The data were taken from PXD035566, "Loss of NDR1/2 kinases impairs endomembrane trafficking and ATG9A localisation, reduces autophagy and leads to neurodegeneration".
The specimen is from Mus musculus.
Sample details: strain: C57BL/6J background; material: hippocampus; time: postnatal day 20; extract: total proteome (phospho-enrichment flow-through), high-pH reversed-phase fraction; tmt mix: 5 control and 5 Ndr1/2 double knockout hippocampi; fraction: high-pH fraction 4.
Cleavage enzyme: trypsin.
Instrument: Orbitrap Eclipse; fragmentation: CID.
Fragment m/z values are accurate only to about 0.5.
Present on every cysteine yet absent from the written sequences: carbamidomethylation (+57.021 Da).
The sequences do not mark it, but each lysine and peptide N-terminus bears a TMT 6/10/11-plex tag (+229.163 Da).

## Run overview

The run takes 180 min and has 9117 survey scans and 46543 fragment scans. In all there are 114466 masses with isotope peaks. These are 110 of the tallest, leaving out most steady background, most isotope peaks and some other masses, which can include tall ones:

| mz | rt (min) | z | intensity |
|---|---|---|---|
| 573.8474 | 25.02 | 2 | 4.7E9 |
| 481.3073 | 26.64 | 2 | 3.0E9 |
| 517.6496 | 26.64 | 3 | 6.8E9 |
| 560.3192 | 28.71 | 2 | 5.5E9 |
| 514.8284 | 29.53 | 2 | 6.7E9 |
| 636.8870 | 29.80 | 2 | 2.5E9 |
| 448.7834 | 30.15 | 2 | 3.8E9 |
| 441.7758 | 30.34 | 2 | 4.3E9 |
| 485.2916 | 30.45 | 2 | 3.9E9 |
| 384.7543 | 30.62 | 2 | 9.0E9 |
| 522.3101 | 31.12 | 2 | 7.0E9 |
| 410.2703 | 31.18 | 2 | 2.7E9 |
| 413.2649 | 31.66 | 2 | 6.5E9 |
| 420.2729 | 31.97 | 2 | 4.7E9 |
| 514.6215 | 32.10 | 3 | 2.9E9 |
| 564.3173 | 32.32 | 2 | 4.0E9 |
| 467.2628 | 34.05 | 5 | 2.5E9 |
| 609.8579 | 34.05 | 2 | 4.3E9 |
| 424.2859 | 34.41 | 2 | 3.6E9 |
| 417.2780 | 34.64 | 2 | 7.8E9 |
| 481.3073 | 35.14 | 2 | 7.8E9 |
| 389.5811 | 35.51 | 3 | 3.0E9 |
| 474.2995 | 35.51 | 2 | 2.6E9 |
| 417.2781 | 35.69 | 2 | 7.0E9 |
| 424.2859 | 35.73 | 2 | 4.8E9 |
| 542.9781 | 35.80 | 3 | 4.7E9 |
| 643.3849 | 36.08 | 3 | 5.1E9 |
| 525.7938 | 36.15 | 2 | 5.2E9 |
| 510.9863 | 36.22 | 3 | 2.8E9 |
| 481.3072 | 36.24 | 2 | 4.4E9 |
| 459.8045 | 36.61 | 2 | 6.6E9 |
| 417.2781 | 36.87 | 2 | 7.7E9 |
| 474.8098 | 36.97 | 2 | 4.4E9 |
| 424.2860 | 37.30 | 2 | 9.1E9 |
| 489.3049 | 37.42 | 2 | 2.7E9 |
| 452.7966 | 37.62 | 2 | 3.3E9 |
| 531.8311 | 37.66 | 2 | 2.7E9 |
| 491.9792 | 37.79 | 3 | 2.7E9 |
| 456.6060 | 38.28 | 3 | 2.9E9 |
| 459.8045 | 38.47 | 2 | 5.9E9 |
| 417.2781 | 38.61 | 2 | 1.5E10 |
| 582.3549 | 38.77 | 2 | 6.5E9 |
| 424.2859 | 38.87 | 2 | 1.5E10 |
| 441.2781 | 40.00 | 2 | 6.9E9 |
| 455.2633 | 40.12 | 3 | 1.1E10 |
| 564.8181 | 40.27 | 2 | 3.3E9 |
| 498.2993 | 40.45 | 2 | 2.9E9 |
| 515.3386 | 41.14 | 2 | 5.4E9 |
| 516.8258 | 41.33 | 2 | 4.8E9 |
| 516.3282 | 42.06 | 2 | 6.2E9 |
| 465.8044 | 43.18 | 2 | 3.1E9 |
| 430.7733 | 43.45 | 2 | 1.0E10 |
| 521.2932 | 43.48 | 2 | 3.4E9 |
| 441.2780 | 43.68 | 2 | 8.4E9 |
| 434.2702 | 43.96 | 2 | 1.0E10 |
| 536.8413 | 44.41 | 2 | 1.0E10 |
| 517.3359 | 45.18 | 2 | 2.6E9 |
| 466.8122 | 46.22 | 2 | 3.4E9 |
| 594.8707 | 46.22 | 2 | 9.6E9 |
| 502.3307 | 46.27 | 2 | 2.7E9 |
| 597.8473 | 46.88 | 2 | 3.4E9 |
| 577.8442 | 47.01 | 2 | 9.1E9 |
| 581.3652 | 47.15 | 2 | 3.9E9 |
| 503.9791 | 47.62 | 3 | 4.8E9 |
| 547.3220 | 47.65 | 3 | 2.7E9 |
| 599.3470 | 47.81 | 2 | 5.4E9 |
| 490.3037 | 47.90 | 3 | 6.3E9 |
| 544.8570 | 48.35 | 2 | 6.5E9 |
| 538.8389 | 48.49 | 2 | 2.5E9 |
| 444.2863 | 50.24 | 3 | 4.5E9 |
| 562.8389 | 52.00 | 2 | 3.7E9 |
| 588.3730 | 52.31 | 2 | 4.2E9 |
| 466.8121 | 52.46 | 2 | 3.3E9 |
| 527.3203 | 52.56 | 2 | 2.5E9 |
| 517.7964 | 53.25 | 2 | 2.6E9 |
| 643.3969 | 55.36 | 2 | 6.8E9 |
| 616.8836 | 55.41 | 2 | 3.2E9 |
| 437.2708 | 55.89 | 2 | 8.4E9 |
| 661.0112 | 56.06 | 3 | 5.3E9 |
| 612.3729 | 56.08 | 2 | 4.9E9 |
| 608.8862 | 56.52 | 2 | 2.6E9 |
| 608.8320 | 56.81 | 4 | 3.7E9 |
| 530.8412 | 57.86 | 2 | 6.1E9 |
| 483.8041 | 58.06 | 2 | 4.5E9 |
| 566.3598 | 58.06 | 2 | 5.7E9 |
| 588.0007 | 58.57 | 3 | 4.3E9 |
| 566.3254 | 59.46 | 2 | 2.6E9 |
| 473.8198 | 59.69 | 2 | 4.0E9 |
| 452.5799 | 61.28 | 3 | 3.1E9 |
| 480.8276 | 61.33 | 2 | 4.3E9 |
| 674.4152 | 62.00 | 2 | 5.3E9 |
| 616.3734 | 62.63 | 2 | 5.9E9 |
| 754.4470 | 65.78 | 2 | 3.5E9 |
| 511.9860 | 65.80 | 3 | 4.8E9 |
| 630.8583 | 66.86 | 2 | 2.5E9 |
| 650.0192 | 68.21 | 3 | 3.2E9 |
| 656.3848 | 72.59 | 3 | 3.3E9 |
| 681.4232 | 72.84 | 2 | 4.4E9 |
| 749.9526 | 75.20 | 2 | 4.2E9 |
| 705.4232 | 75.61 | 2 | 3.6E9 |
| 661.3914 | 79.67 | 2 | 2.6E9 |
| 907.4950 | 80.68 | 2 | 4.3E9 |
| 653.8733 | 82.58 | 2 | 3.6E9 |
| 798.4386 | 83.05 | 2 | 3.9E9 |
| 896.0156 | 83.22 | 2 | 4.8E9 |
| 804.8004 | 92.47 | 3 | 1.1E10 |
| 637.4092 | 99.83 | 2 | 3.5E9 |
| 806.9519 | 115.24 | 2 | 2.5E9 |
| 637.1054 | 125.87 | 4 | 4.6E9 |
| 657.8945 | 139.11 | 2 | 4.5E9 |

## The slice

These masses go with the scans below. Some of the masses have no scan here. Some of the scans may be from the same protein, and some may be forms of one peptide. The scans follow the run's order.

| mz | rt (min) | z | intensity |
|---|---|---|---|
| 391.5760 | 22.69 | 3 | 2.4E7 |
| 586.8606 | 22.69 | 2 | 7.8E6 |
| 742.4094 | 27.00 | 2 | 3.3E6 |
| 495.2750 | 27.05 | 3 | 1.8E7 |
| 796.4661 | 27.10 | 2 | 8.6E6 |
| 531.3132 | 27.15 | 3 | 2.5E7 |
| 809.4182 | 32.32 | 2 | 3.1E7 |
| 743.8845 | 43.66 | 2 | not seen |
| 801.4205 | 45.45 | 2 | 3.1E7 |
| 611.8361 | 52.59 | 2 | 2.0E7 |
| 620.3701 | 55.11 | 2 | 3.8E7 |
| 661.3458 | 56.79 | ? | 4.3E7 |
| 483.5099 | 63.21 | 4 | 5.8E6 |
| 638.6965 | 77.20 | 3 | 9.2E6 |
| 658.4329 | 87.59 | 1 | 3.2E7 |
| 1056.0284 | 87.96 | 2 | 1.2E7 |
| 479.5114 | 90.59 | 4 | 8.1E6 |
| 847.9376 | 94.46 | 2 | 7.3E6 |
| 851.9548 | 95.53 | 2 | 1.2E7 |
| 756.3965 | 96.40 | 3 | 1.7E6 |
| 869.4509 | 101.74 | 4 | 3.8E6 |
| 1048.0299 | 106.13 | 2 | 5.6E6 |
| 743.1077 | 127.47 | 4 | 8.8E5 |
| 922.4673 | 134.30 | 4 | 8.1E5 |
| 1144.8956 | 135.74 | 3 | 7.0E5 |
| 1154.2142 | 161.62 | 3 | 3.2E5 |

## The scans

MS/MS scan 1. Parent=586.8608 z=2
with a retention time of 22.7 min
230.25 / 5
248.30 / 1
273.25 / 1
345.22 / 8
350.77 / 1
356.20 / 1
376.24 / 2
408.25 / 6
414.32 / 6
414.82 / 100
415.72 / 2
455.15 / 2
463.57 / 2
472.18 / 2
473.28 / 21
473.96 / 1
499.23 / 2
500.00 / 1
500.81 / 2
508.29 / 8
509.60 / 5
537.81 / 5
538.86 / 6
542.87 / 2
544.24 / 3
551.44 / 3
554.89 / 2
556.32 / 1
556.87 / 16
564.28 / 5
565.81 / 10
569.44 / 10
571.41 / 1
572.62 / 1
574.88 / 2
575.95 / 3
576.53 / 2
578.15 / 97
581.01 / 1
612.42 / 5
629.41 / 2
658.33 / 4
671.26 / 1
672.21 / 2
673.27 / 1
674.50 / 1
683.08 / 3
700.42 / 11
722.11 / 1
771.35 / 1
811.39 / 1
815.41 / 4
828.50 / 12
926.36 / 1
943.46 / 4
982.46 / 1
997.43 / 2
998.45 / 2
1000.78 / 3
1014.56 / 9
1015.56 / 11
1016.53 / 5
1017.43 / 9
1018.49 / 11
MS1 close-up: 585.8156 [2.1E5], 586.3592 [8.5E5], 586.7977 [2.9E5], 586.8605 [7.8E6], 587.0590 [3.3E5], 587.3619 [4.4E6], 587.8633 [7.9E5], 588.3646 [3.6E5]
Best match: DGAARPK, 99%
Source protein: 182 kDa tankyrase-1-binding protein (Tnks1bp1, P58871)
Peak assignments:
y6^2: 414.82
parent-H2O^2: 578.15
b3 or y2: 473.28
y6: 828.50
y4 or b5: 700.42
b1: 345.22
y3-NH3: 612.42
b4: 544.24

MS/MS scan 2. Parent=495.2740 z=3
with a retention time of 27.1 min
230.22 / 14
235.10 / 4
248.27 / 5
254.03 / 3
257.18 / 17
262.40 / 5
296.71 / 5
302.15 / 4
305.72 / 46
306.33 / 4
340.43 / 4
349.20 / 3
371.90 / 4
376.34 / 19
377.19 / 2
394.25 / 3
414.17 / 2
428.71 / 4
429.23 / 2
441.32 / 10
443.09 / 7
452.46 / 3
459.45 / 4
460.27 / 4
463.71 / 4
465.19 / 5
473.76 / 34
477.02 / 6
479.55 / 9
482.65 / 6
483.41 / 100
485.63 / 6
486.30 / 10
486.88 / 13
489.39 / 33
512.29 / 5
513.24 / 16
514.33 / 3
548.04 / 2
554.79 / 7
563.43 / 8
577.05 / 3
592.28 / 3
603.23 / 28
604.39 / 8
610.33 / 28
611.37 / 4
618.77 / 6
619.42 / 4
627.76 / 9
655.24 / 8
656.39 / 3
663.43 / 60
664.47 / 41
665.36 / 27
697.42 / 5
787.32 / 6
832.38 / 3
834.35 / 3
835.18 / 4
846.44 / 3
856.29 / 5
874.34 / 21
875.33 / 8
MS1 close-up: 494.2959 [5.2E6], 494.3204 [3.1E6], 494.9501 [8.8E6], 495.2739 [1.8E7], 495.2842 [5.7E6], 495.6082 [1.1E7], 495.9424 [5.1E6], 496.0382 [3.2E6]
Best match: AAACPSSPHK, 99%
Source protein: SLIT-ROBO Rho GTPase-activating protein 3 (Srgap3, Q812A2)
Peak assignments:
y3^2: 305.72
parent-H2O^3: 489.39
y3: 610.33
b4: 603.23
b7: 874.34
y1: 376.34
y2^2: 257.18
y2: 513.24
b8^2: 486.30
y6^2: 441.32
b4+i: 604.39
b7+i: 875.33
b9^2: 554.79
b6: 787.32
y4: 697.42
y3+i: 611.37
y2+i: 514.33
y1+i: 377.19

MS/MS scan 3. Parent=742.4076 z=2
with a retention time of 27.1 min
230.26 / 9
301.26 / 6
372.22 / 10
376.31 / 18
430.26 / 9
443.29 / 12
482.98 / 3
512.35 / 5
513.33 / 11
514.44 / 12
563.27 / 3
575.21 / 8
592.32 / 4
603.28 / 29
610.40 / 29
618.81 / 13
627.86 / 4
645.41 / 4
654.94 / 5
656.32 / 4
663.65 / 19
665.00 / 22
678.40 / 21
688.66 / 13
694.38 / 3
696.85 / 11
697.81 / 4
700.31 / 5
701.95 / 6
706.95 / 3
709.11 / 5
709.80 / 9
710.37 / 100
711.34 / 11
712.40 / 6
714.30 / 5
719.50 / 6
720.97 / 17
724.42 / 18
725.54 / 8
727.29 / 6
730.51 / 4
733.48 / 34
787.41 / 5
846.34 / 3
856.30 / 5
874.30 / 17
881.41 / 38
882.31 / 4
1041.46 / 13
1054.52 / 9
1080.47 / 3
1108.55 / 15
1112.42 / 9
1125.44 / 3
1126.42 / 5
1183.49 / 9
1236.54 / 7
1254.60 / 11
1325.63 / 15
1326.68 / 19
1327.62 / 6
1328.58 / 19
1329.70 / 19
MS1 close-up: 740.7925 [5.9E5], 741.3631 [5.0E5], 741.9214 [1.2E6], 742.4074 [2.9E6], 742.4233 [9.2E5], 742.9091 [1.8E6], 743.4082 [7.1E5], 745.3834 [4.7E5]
Same neutral mass as scan 2, in a different charge state and at about the same time. Shared peaks include that scan's b4, b6, b7, y1, y2 and y3.
Best match: AAACPSSPHK, 99%
Source protein: SLIT-ROBO Rho GTPase-activating protein 3 (Srgap3, Q812A2)
Peak assignments:
y6: 881.41
parent-H2O^2: 733.48
y3: 610.40
b4: 603.28
y1: 376.31
b7: 874.30
b9: 1108.55
y7: 1041.46
b3: 443.29
y2: 513.33
b2: 372.22
y9: 1183.49
y8: 1112.42
b1: 301.26
y7-H2O^2: 512.35
b6: 787.41
b5: 700.31
y6+i: 882.31
a7: 846.34
a9: 1080.47

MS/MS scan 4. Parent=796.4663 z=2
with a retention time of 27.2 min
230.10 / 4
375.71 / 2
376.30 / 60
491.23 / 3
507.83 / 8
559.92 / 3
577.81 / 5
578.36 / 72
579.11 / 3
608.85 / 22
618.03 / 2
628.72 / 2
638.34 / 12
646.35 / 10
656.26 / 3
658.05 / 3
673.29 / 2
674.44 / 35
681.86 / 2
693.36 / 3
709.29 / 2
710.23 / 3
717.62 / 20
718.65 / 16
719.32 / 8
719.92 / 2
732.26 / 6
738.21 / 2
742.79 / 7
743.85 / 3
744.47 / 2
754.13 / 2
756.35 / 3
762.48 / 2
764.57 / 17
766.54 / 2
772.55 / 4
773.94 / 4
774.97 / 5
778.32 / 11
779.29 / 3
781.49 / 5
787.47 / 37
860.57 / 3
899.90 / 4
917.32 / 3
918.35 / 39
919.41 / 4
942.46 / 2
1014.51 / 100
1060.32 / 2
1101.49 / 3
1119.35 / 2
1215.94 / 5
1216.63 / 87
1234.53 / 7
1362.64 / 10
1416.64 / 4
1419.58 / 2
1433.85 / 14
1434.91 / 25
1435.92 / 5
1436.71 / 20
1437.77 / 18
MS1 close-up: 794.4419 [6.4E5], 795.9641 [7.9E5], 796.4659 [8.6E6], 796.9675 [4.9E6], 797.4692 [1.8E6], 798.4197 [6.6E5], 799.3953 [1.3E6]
Best match: SKPQDSDK, 99%
Source protein: Guided entry of tail-anchored proteins factor CAMLG (Camlg, P49070)
Peak assignments:
b5: 1014.51
b7: 1216.63
y3: 578.36
y1: 376.30
y6: 918.35
parent-H2O^2: 787.47
b2: 674.44
b7^2: 608.85
y7^2: 638.34
a2: 646.35
b5^2: 507.83
y6+i: 919.41
y4: 693.36
y2: 491.23
b6: 1101.49

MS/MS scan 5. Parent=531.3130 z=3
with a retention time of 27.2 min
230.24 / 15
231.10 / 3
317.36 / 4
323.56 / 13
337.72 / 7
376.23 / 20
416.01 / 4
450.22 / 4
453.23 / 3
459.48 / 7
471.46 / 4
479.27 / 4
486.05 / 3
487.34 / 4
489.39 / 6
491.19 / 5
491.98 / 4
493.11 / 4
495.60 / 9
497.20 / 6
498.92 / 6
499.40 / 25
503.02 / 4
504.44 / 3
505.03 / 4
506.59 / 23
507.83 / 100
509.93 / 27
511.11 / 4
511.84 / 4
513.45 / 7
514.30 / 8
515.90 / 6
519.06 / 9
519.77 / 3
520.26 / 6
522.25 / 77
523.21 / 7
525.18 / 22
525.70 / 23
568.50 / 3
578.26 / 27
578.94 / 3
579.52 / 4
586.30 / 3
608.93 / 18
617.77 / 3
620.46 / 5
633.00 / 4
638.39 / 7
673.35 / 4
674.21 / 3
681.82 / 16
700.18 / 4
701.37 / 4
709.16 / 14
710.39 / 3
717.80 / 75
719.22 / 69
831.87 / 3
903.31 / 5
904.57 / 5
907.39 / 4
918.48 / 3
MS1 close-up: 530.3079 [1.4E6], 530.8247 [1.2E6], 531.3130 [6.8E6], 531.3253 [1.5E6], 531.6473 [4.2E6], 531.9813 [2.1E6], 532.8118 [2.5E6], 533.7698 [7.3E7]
The same neutral mass as scan 4, in a different charge state and at about the same time. Recurring here: scan 4's b5^2, b7^2, y1, y2, y3, y6 and y7^2.
Best match: SKPQDSDK, 99%
Source protein: Guided entry of tail-anchored proteins factor CAMLG (Camlg, P49070)
Peak assignments:
b5^2: 507.83
y3: 578.26
parent-H2O^3: 525.70
y1: 376.23
b7^2: 608.93
y7^2: 638.39
y2: 491.19
y6: 918.48

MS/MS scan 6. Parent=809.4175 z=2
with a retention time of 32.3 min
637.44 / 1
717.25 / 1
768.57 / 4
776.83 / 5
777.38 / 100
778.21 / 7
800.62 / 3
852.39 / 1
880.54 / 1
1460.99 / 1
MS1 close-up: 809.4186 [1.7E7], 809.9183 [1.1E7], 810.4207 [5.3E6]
Best match: SGSANAYM[Oxidation]QSK, 60%
Source protein: A-type voltage-gated potassium channel KCND2 (Kcnd2, Q9Z0V2), if the peptide is right
Peak assignments:
parent-H2O^2: 800.62
b6: 717.25
b7: 880.54

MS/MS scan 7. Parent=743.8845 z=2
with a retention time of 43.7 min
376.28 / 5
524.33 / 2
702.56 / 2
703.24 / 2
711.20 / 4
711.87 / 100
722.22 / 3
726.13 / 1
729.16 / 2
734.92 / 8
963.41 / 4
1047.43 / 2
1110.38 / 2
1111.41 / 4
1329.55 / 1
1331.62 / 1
Best match: M[Oxidation]FPNSSSDK, 90%
Source protein: SLIT-ROBO Rho GTPase-activating protein 3 (Srgap3, Q812A2)
Peak assignments:
parent-H2O^2: 734.92
y1: 376.28
b8: 1111.41
y7: 963.41
y8: 1110.38
b2: 524.33

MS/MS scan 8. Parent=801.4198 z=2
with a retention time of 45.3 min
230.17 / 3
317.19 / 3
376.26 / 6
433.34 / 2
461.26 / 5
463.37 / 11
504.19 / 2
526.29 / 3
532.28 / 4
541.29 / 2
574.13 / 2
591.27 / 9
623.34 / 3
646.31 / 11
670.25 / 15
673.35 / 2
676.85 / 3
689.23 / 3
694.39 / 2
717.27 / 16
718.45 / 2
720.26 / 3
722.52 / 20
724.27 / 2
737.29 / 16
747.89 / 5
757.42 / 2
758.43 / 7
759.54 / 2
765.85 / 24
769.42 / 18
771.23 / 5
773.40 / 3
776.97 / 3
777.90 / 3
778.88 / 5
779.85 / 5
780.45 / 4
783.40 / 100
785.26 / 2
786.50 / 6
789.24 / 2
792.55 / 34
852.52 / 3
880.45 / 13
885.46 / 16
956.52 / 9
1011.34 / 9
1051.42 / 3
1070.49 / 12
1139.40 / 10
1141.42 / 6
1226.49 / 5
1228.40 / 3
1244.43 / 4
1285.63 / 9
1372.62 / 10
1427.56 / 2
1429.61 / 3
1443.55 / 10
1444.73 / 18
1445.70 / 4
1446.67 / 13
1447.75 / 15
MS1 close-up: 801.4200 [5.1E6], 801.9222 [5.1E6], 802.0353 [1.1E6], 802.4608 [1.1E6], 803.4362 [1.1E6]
Best match: SGSANAYMQSK, 99%
Source protein: A-type voltage-gated potassium channel KCND2 (Kcnd2, Q9Z0V2)
Peak assignments:
parent-H2O^2: 792.55
y4: 722.52
y5: 885.46
b6: 717.27
b7: 880.45
y7: 1070.49
b5: 646.31
y2: 463.37
b9: 1139.40
y10: 1285.63
y6: 956.52
y3: 591.27
b8: 1011.34
y1: 376.26
y8: 1141.42
b10: 1226.49
b3: 461.26
b4: 532.28
a7: 852.52
b1: 317.19
a4: 504.19
b6+i: 718.45
a3: 433.34

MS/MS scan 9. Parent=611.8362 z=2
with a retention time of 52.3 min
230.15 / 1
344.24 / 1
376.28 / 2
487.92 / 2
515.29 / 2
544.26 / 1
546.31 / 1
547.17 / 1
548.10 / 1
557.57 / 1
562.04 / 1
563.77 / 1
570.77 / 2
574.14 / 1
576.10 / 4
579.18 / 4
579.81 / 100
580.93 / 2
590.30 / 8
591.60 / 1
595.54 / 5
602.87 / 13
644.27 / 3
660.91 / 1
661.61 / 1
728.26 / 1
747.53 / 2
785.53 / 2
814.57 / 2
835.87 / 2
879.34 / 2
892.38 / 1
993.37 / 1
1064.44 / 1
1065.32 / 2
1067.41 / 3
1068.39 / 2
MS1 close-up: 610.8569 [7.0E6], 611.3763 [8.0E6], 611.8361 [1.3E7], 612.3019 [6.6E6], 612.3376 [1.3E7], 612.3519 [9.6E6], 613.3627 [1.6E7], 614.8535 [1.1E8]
Best match: ALTEGLSM[Oxidation]R, 90%
Source protein: SLIT-ROBO Rho GTPase-activating protein 3 (Srgap3, Q812A2)
Peak assignments:
parent-H2O^2: 602.87
y5: 579.18
b4: 644.27

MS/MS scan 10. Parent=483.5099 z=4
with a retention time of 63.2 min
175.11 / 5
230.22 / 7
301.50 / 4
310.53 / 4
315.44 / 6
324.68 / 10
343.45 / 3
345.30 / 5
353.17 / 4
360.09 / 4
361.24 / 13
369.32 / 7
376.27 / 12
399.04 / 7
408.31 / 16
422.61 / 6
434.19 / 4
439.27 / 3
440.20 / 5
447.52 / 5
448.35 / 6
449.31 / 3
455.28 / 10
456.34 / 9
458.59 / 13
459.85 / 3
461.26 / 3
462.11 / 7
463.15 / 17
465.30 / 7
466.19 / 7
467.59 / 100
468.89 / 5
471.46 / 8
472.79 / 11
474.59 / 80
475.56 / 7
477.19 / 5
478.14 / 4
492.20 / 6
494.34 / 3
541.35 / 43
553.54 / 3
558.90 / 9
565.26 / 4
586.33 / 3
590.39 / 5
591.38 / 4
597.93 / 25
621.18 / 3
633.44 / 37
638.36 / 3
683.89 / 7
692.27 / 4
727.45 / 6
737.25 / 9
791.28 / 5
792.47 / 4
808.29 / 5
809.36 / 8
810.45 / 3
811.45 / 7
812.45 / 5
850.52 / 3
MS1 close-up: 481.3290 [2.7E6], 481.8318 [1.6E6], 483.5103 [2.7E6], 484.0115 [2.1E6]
Best match: TM[Oxidation]STALHELRELER, 99%
Source protein: SLIT-ROBO Rho GTPase-activating protein 3 (Srgap3, Q812A2)
Peak assignments:
y8^2: 541.35
y10^2: 633.44
y9^2: 597.93
y6^2: 408.31
y8^3: 361.24
y7^2: 472.79
b8^2: 558.90
b5: 737.25
y11^2: 683.89
y12^2: 727.45
y1: 175.11
b3: 565.26
b6: 850.52

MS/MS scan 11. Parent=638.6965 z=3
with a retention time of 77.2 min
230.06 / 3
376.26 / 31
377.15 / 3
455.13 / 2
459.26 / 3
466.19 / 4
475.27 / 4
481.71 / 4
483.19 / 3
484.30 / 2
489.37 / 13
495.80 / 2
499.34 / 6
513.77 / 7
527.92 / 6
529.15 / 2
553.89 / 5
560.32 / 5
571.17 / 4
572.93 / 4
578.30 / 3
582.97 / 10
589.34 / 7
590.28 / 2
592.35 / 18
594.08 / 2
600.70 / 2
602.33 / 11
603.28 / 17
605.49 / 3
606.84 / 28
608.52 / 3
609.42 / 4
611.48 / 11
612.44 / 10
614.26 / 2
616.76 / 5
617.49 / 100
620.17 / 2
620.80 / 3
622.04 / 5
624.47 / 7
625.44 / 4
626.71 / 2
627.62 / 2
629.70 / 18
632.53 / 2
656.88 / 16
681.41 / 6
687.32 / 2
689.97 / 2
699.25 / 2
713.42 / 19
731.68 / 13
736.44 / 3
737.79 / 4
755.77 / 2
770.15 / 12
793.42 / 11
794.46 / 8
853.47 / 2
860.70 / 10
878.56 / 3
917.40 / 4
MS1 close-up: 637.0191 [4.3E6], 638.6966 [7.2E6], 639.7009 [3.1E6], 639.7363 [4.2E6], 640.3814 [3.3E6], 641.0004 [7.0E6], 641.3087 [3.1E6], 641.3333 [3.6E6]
Best match: EIGLQM[Oxidation]HEELLK, 99%
Source protein: SLIT-ROBO Rho GTPase-activating protein 3 (Srgap3, Q812A2)
Peak assignments:
y1: 376.26
b8^2: 592.35
b9^2: 656.88
y4: 731.68
y2: 489.37
b11^2: 770.15
y3: 602.33
y5: 860.70
y6^2: 499.34
y7^2: 572.93
b6: 917.40
y1+i: 377.15

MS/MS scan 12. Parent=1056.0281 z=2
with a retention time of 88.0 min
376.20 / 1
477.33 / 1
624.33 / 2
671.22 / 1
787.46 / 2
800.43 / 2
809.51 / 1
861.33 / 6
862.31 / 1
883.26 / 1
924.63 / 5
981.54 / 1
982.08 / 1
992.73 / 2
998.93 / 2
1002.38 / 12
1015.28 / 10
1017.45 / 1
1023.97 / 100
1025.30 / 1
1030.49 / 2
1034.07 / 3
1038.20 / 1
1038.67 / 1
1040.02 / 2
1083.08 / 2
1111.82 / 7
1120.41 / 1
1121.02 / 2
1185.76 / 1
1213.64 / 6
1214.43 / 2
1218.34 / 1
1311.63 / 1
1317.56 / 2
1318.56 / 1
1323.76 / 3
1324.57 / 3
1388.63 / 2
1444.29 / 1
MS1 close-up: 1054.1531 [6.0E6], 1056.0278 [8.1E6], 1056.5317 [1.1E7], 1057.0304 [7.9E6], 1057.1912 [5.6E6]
Best match: ANQQETEM[Oxidation]FYFTK, 90%
Source protein: SLIT-ROBO Rho GTPase-activating protein 3 (Srgap3, Q812A2)
Peak assignments:
a7: 1002.38
b9: 1324.57
y4: 787.46
b7: 1030.49
y3: 624.33
y2: 477.33

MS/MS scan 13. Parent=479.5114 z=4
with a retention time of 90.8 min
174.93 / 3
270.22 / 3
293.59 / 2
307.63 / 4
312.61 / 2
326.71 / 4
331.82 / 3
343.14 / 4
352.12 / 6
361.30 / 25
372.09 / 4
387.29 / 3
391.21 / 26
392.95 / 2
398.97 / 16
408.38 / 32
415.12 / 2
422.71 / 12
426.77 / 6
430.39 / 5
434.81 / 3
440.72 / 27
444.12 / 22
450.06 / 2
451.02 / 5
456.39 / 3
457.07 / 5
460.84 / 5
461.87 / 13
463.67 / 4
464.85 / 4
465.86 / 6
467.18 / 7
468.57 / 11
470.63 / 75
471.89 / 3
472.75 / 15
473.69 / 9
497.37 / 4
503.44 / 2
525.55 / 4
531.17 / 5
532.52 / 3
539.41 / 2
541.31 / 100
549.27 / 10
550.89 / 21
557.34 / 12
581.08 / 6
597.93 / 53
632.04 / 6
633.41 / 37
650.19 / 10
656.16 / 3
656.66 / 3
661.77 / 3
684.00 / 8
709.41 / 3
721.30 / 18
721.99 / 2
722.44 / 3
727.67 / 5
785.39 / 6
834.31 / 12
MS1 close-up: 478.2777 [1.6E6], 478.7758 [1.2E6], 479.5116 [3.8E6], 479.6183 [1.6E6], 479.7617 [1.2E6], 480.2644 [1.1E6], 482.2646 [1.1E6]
Compared with scan 10, this peptide measures about 15.99 Da lighter. Shared peaks include that scan's y1, y6^2, y7^2, y8^2, y9^2 and y10^2. Moved by the same mass, divided by the ion's charge: that scan's b3 to 549.27, b5 to 721.30, b6 to 834.31, b8^2 to 550.89.
Best match: TMSTALHELRELER, 99%
Source protein: SLIT-ROBO Rho GTPase-activating protein 3 (Srgap3, Q812A2)
Peak assignments:
y8^2: 541.31
y9^2: 597.93
y10^2: 633.41
y6^2: 408.38
y8^3 or b5^2: 361.30
b2-H2O: 444.12
b8^2: 550.89
b5: 721.30
y9^3 or y3-H2O: 398.97
y7^2: 472.75
y10^3: 422.71
b6: 834.31
b3: 549.27
b4: 650.19
b3-H2O: 531.17
y1: 174.93

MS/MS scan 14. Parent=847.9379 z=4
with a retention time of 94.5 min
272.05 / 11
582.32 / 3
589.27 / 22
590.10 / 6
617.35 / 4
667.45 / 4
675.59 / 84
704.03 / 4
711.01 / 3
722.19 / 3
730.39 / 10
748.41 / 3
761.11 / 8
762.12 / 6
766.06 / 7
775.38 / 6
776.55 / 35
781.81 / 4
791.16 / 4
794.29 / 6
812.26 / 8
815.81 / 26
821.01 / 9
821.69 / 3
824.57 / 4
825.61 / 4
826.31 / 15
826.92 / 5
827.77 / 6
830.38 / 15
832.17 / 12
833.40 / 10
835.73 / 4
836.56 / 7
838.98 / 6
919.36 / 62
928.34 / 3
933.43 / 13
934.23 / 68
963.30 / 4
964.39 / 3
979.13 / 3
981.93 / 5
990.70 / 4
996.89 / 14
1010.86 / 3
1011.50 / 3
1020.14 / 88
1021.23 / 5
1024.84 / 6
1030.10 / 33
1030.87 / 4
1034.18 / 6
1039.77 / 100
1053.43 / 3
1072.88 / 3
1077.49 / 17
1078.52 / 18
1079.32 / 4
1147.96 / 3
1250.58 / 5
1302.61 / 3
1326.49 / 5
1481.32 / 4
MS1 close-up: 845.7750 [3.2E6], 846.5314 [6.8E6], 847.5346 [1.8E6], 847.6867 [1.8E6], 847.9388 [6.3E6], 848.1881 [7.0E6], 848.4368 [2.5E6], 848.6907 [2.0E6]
Best match: APAIRPGGTLGLSETADSDTRLFQDSTEPR selected as M+1, 98%
Source protein: 182 kDa tankyrase-1-binding protein (Tnks1bp1, P58871)
Peak assignments:
b28^3: 1039.77
b19^2: 1020.14
y11^2: 675.59
b25^3: 934.23
b17^2: 919.36
y13^2: 776.55
y29^3: 1030.10
y5: 589.27
b15^2: 826.31
b27^3: 996.89
y7: 832.17
y2: 272.05
y5+i: 590.10
b14^2: 775.38
b12^2: 667.45
b4: 582.32
b13^2: 711.01

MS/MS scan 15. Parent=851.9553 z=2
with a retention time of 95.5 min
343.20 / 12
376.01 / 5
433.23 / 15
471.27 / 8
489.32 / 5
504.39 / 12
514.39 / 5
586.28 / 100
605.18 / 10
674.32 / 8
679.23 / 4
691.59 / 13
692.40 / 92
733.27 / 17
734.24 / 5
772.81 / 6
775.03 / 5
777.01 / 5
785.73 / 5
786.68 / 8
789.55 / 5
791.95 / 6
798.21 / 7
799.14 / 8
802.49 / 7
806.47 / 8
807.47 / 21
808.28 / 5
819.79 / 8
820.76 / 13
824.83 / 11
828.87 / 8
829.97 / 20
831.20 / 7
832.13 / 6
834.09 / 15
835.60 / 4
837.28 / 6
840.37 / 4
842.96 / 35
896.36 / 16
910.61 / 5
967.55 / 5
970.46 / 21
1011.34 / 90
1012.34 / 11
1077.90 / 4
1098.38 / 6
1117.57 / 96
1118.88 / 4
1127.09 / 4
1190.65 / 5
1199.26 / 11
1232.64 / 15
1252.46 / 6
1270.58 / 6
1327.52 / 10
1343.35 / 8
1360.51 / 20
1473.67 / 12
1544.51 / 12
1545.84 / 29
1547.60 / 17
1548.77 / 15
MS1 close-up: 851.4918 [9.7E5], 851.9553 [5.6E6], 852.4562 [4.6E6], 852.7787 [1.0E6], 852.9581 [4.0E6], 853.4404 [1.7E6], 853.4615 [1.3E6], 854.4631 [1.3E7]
Best match: LQDFYDSTAGK, 99%
Source protein: 5'-deoxynucleotidase HDDC2 (Hddc2, Q3SXD3)
Peak assignments:
b3: 586.28
y8: 1117.57
y5: 692.40
b6: 1011.34
parent-H2O^2: 842.96
y6: 807.47
y7: 970.46
y10: 1360.51
b4: 733.27
b5: 896.36
y9: 1232.64
y2: 433.23
b1: 343.20
y3: 504.39
b6+i: 1012.34
b10: 1327.52
y4: 605.18
b2: 471.27
y5-H2O: 674.32
b9: 1270.58
b7: 1098.38
b9-H2O: 1252.46
y6-H2O: 789.55
b4+i: 734.24
y6+i: 808.28

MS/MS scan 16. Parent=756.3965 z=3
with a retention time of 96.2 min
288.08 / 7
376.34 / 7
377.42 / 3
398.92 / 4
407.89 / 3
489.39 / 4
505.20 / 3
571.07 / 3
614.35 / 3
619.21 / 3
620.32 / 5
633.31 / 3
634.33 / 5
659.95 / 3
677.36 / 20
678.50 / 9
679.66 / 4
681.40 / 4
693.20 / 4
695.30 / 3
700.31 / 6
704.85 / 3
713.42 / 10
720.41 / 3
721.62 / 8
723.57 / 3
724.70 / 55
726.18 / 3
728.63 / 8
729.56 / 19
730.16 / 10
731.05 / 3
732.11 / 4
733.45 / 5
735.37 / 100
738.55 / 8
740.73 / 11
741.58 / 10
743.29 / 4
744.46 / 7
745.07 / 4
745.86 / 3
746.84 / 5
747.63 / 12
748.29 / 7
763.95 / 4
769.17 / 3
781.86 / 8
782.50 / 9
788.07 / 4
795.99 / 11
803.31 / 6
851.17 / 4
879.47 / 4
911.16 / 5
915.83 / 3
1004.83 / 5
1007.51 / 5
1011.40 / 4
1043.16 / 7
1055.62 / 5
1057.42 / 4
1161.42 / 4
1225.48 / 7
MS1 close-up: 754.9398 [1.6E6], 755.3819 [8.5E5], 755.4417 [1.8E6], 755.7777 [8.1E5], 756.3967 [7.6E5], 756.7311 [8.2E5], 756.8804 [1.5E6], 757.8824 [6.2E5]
Best match: VLM[Oxidation]YGTELDADHPGFK, 90%
Source protein: Tryptophan 5-hydroxylase 2 (Tph2, Q8CGV2)
Peak assignments:
b4-NH3: 735.37
y4: 677.36
y11^2: 729.56
b12^2: 795.99
y4+i: 678.50
y1: 376.34
b9^2: 634.33

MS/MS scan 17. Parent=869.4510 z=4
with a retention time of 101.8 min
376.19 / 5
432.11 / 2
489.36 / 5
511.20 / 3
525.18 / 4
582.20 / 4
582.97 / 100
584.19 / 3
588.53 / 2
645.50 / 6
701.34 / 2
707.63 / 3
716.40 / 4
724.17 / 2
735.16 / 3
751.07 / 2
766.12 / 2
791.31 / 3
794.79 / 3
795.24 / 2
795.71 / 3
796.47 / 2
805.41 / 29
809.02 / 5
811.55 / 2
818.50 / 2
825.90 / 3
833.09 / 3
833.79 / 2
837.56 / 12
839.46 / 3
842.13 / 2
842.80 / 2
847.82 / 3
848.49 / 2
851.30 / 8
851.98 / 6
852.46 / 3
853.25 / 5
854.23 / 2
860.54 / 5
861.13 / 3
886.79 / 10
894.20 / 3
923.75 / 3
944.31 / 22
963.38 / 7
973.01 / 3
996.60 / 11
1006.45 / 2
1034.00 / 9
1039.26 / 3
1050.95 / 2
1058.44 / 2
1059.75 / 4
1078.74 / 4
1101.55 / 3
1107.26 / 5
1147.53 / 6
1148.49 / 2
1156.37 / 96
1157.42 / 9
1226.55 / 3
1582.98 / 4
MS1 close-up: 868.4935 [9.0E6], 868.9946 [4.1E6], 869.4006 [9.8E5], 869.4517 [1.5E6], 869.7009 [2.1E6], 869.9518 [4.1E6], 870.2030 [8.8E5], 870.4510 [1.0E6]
Best match: NSFERGEDPLVDDQNERDINSVAGVLK, 99%
Source protein: SLIT-ROBO Rho GTPase-activating protein 3 (Srgap3, Q812A2)
Peak assignments:
b8^2: 582.97
y19^2: 1156.37
y15^2 or b23^3: 944.31
b25^3: 996.60
y14^2: 886.79
b26^3: 1034.00
y4: 645.50
y1: 376.19
y2: 489.36
y5: 716.40
y17^2: 1050.95
y3: 588.53

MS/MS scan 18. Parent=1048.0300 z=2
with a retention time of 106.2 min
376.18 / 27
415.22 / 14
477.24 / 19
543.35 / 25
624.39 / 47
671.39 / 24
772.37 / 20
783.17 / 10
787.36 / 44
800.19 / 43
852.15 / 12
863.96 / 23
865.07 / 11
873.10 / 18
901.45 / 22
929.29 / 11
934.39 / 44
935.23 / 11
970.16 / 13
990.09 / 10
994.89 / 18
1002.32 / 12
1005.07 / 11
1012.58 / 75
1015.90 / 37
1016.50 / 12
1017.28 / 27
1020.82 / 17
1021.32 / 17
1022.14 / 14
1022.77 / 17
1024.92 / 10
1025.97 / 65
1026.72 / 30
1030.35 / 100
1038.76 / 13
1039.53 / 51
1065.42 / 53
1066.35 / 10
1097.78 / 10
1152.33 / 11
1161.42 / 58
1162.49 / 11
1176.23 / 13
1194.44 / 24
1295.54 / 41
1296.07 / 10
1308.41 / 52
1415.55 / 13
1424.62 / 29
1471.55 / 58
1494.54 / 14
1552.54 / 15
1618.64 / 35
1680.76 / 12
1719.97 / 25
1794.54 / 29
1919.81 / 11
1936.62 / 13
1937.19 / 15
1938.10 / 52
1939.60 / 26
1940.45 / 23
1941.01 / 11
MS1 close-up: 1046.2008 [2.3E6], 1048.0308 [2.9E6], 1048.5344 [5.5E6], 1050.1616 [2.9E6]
Compared with scan 12, the neutral mass is about 16.00 Da lighter. Shared peaks include that scan's b7, y2, y3 and y4. Moved by the same mass: scan 12's b9 to 1308.41.
Best match: ANQQETEMFYFTK, 99%
Source protein: SLIT-ROBO Rho GTPase-activating protein 3 (Srgap3, Q812A2)
Peak assignments:
b7: 1030.35
b8: 1161.42
b10: 1471.55
y6: 1065.42
b9: 1308.41
y3: 624.39
y4: 787.36
y5: 934.39
b5: 800.19
y8: 1295.54
b11: 1618.64
y9: 1424.62
y1: 376.18
b3: 543.35
b4: 671.39
y7: 1194.44
b6: 901.45
a5: 772.37
y2: 477.24
y10: 1552.54
b2: 415.22
parent-H2O^2: 1038.76
y11: 1680.76
b8+i: 1162.49
y5+i: 935.23
b5-NH3: 783.17
y6+i: 1066.35

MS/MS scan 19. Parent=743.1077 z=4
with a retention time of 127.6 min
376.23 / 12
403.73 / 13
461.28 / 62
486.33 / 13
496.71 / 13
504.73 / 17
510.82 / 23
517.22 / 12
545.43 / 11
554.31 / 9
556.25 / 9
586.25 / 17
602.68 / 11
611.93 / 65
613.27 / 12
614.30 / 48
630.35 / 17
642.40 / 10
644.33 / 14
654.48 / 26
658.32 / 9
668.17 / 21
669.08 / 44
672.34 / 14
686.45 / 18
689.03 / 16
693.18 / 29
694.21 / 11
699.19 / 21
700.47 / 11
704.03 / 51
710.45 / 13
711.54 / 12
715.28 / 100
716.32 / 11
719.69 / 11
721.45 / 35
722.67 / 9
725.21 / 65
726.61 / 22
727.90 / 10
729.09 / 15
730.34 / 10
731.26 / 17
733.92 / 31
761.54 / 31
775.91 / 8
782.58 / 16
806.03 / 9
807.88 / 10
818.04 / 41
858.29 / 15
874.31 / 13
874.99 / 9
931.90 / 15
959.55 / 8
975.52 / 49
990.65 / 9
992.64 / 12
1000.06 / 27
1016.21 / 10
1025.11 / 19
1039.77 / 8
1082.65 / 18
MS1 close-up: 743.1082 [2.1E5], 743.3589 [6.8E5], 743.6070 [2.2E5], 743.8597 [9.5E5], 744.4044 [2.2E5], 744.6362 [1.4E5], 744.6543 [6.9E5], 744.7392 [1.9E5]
Best match: YYIHDVSDLIDCCDLGFHASLAR, 99%
Source protein: SLIT-ROBO Rho GTPase-activating protein 3 (Srgap3, Q812A2)
Peak assignments:
b10^2: 725.21
b8^2: 611.93
b5^2: 461.28
y12^2: 704.03
y17^2: 975.52
y14^2: 818.04
y13^2: 761.54
b14^2: 1000.06
y6: 654.48
b6^2: 510.82
y18^2: 1025.11
y19^2: 1082.65
b11^2: 782.58
y16^2: 931.90
y8: 858.29
b4^2: 403.73
y5: 517.22
b2: 556.25
b7^2: 554.31

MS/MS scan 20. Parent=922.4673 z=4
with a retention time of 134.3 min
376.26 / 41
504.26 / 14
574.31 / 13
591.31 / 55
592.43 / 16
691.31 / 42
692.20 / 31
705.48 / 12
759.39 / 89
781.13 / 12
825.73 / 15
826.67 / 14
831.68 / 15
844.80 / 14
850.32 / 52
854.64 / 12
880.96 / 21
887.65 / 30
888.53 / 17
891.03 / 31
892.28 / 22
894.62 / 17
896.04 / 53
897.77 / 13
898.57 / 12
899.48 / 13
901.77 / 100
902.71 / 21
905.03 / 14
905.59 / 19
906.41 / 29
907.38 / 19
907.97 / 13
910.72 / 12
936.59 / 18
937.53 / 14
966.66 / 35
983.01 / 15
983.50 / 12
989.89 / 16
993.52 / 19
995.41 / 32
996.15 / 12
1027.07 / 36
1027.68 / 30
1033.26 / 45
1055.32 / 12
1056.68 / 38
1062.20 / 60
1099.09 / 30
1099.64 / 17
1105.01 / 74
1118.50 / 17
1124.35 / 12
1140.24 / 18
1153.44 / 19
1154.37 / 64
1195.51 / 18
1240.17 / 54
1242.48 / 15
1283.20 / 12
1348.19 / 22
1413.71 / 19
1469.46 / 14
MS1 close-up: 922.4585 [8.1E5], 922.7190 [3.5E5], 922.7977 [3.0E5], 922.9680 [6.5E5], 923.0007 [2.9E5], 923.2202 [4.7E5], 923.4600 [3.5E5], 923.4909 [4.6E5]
Best match: HNGVDGLIPHQYIVVQDMDDAFSDSLSQK, 90%
Source protein: SLIT-ROBO Rho GTPase-activating protein 3 (Srgap3, Q812A2)
Peak assignments:
b27^3: 1062.20
y3: 591.31
y1: 376.26
b25^3: 995.41
y6: 906.41
y6+i: 907.38
y7: 993.52
b15^2: 936.59
y3+i: 592.43
y2: 504.26
y3-NH3: 574.31
b12^2: 781.13

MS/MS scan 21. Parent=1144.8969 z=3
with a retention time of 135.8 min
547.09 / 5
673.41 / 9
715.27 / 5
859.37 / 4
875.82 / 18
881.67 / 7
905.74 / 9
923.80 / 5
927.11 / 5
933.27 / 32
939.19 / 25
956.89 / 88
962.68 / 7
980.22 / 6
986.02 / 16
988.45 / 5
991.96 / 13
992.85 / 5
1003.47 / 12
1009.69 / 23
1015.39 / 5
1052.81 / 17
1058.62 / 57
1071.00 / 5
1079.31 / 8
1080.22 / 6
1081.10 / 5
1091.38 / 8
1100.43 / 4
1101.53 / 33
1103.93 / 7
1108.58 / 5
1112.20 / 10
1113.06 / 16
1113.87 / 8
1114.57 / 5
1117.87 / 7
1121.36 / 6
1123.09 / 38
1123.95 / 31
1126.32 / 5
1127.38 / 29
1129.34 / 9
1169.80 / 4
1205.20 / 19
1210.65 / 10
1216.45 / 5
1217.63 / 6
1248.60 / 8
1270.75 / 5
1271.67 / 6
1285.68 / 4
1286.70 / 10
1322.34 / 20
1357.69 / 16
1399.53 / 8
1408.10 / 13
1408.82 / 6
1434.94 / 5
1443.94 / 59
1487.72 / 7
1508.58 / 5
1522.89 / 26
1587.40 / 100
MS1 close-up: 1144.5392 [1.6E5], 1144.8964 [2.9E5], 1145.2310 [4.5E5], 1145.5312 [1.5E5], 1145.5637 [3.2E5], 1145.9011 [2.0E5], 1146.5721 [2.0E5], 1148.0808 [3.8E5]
Best match: FSHPEIVQLVSELETERNASM[Oxidation]ATASAEPGS, 90%
Source protein: 5'-deoxynucleotidase HDDC2 (Hddc2, Q3SXD3)
Peak assignments:
b27^2: 1587.40
b24^2: 1443.94
b27^3: 1058.62
b26^2: 1522.89
b23^3: 939.19
b21^2: 1322.34
b19^2: 1205.20
b22^2: 1357.69
b17^2: 1113.06
b25^3: 991.96
b22^3: 905.74
b20^2: 1248.60
y6: 547.09
b18^2: 1169.80

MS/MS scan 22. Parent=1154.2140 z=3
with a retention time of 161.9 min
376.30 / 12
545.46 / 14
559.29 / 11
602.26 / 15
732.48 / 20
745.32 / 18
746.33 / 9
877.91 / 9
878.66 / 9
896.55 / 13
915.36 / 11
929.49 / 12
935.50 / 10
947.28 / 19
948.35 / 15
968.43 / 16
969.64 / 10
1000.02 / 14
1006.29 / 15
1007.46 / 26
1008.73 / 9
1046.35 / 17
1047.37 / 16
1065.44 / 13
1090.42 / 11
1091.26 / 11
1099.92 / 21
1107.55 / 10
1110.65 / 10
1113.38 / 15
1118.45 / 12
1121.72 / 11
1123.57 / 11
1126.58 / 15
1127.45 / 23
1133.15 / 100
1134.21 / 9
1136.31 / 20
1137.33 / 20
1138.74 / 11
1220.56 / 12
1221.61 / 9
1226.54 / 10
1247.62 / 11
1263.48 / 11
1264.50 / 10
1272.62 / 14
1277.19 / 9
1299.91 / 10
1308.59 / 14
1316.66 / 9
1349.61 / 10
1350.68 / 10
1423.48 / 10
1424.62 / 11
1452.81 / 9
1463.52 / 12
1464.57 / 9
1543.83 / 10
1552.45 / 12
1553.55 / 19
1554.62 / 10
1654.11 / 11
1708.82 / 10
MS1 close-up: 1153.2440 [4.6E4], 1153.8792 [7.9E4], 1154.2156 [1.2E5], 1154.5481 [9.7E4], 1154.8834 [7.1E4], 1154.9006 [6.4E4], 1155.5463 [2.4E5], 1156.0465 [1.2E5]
Best match: TLDATM[Oxidation]QTLQDMLTVEDFDVSDAFQHSR selected as M+1, 85%
Source protein: SLIT-ROBO Rho GTPase-activating protein 3 (Srgap3, Q812A2)
Peak assignments:
y8: 947.28
y6: 745.32
y9: 1046.35
b7 or y26^3: 1006.29
y11: 1308.59
b9: 1220.56
y13: 1552.45
b11: 1463.52
b3: 559.29
b8-NH3: 1090.42
y12+i: 1424.62
b8: 1107.55
y12: 1423.48
b9+i: 1221.61
b11+i: 1464.57
y6+i: 746.33

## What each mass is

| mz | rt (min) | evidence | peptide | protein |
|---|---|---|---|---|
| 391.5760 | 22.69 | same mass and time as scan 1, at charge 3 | DGAARPK | Tnks1bp1 |
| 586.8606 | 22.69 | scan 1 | DGAARPK | Tnks1bp1 |
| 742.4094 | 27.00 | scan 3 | AAACPSSPHK | Srgap3 |
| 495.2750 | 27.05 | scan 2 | AAACPSSPHK | Srgap3 |
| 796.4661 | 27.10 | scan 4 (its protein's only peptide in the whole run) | SKPQDSDK | Camlg (rests on one peptide) |
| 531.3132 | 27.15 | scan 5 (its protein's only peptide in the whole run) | SKPQDSDK | Camlg (rests on one peptide) |
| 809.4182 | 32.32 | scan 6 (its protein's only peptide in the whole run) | SGSANAYM[Oxidation]QSK (uncertain) | Kcnd2, if the peptide is right (rests on one peptide) |
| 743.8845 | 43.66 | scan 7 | M[Oxidation]FPNSSSDK | Srgap3 |
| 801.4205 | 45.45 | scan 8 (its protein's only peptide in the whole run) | SGSANAYMQSK | Kcnd2 (rests on one peptide) |
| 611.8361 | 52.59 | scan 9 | ALTEGLSM[Oxidation]R | Srgap3 |
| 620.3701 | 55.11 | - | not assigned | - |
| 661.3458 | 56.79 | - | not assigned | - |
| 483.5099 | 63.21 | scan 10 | TM[Oxidation]STALHELRELER | Srgap3 |
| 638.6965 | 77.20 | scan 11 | EIGLQM[Oxidation]HEELLK | Srgap3 |
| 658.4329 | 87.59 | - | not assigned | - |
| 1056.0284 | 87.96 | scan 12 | ANQQETEM[Oxidation]FYFTK | Srgap3 |
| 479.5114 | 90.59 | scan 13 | TMSTALHELRELER | Srgap3 |
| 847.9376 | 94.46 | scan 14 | APAIRPGGTLGLSETADSDTRLFQDSTEPR selected as M+1 | Tnks1bp1 |
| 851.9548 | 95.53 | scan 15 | LQDFYDSTAGK | Hddc2 |
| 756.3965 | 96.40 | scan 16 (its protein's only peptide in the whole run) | VLM[Oxidation]YGTELDADHPGFK | Tph2 (rests on one peptide) |
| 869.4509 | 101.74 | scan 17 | NSFERGEDPLVDDQNERDINSVAGVLK | Srgap3 |
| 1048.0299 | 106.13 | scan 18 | ANQQETEMFYFTK | Srgap3 |
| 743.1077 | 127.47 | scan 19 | YYIHDVSDLIDCCDLGFHASLAR | Srgap3 |
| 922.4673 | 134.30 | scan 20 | HNGVDGLIPHQYIVVQDMDDAFSDSLSQK | Srgap3 |
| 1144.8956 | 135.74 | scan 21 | FSHPEIVQLVSELETERNASM[Oxidation]ATASAEPGS | Hddc2 |
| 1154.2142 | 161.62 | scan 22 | TLDATM[Oxidation]QTLQDMLTVEDFDVSDAFQHSR selected as M+1 | Srgap3 |

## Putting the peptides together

- Scans 1 and 14: 2 peptides of 182 kDa tankyrase-1-binding protein (Tnks1bp1, P58871). These scans cover residues 1030-1036 and 1576-1605 of its 1720 residues.
- Scans 2, 3, 7, 9, 10, 11, 12, 13, 17, 18, 19, 20 and 22: 10 peptides of SLIT-ROBO Rho GTPase-activating protein 3 (Srgap3, Q812A2). These scans cover residues 144-155, 257-279, 379-406, 430-442, 555-581, 786-814, 889-898, 930-938, 967-980 and 1087-1095 of its 1099 residues.
- Scans 15 and 21: 2 peptides of 5'-deoxynucleotidase HDDC2 (Hddc2, Q3SXD3). These scans cover residues 159-199 of its 199 residues.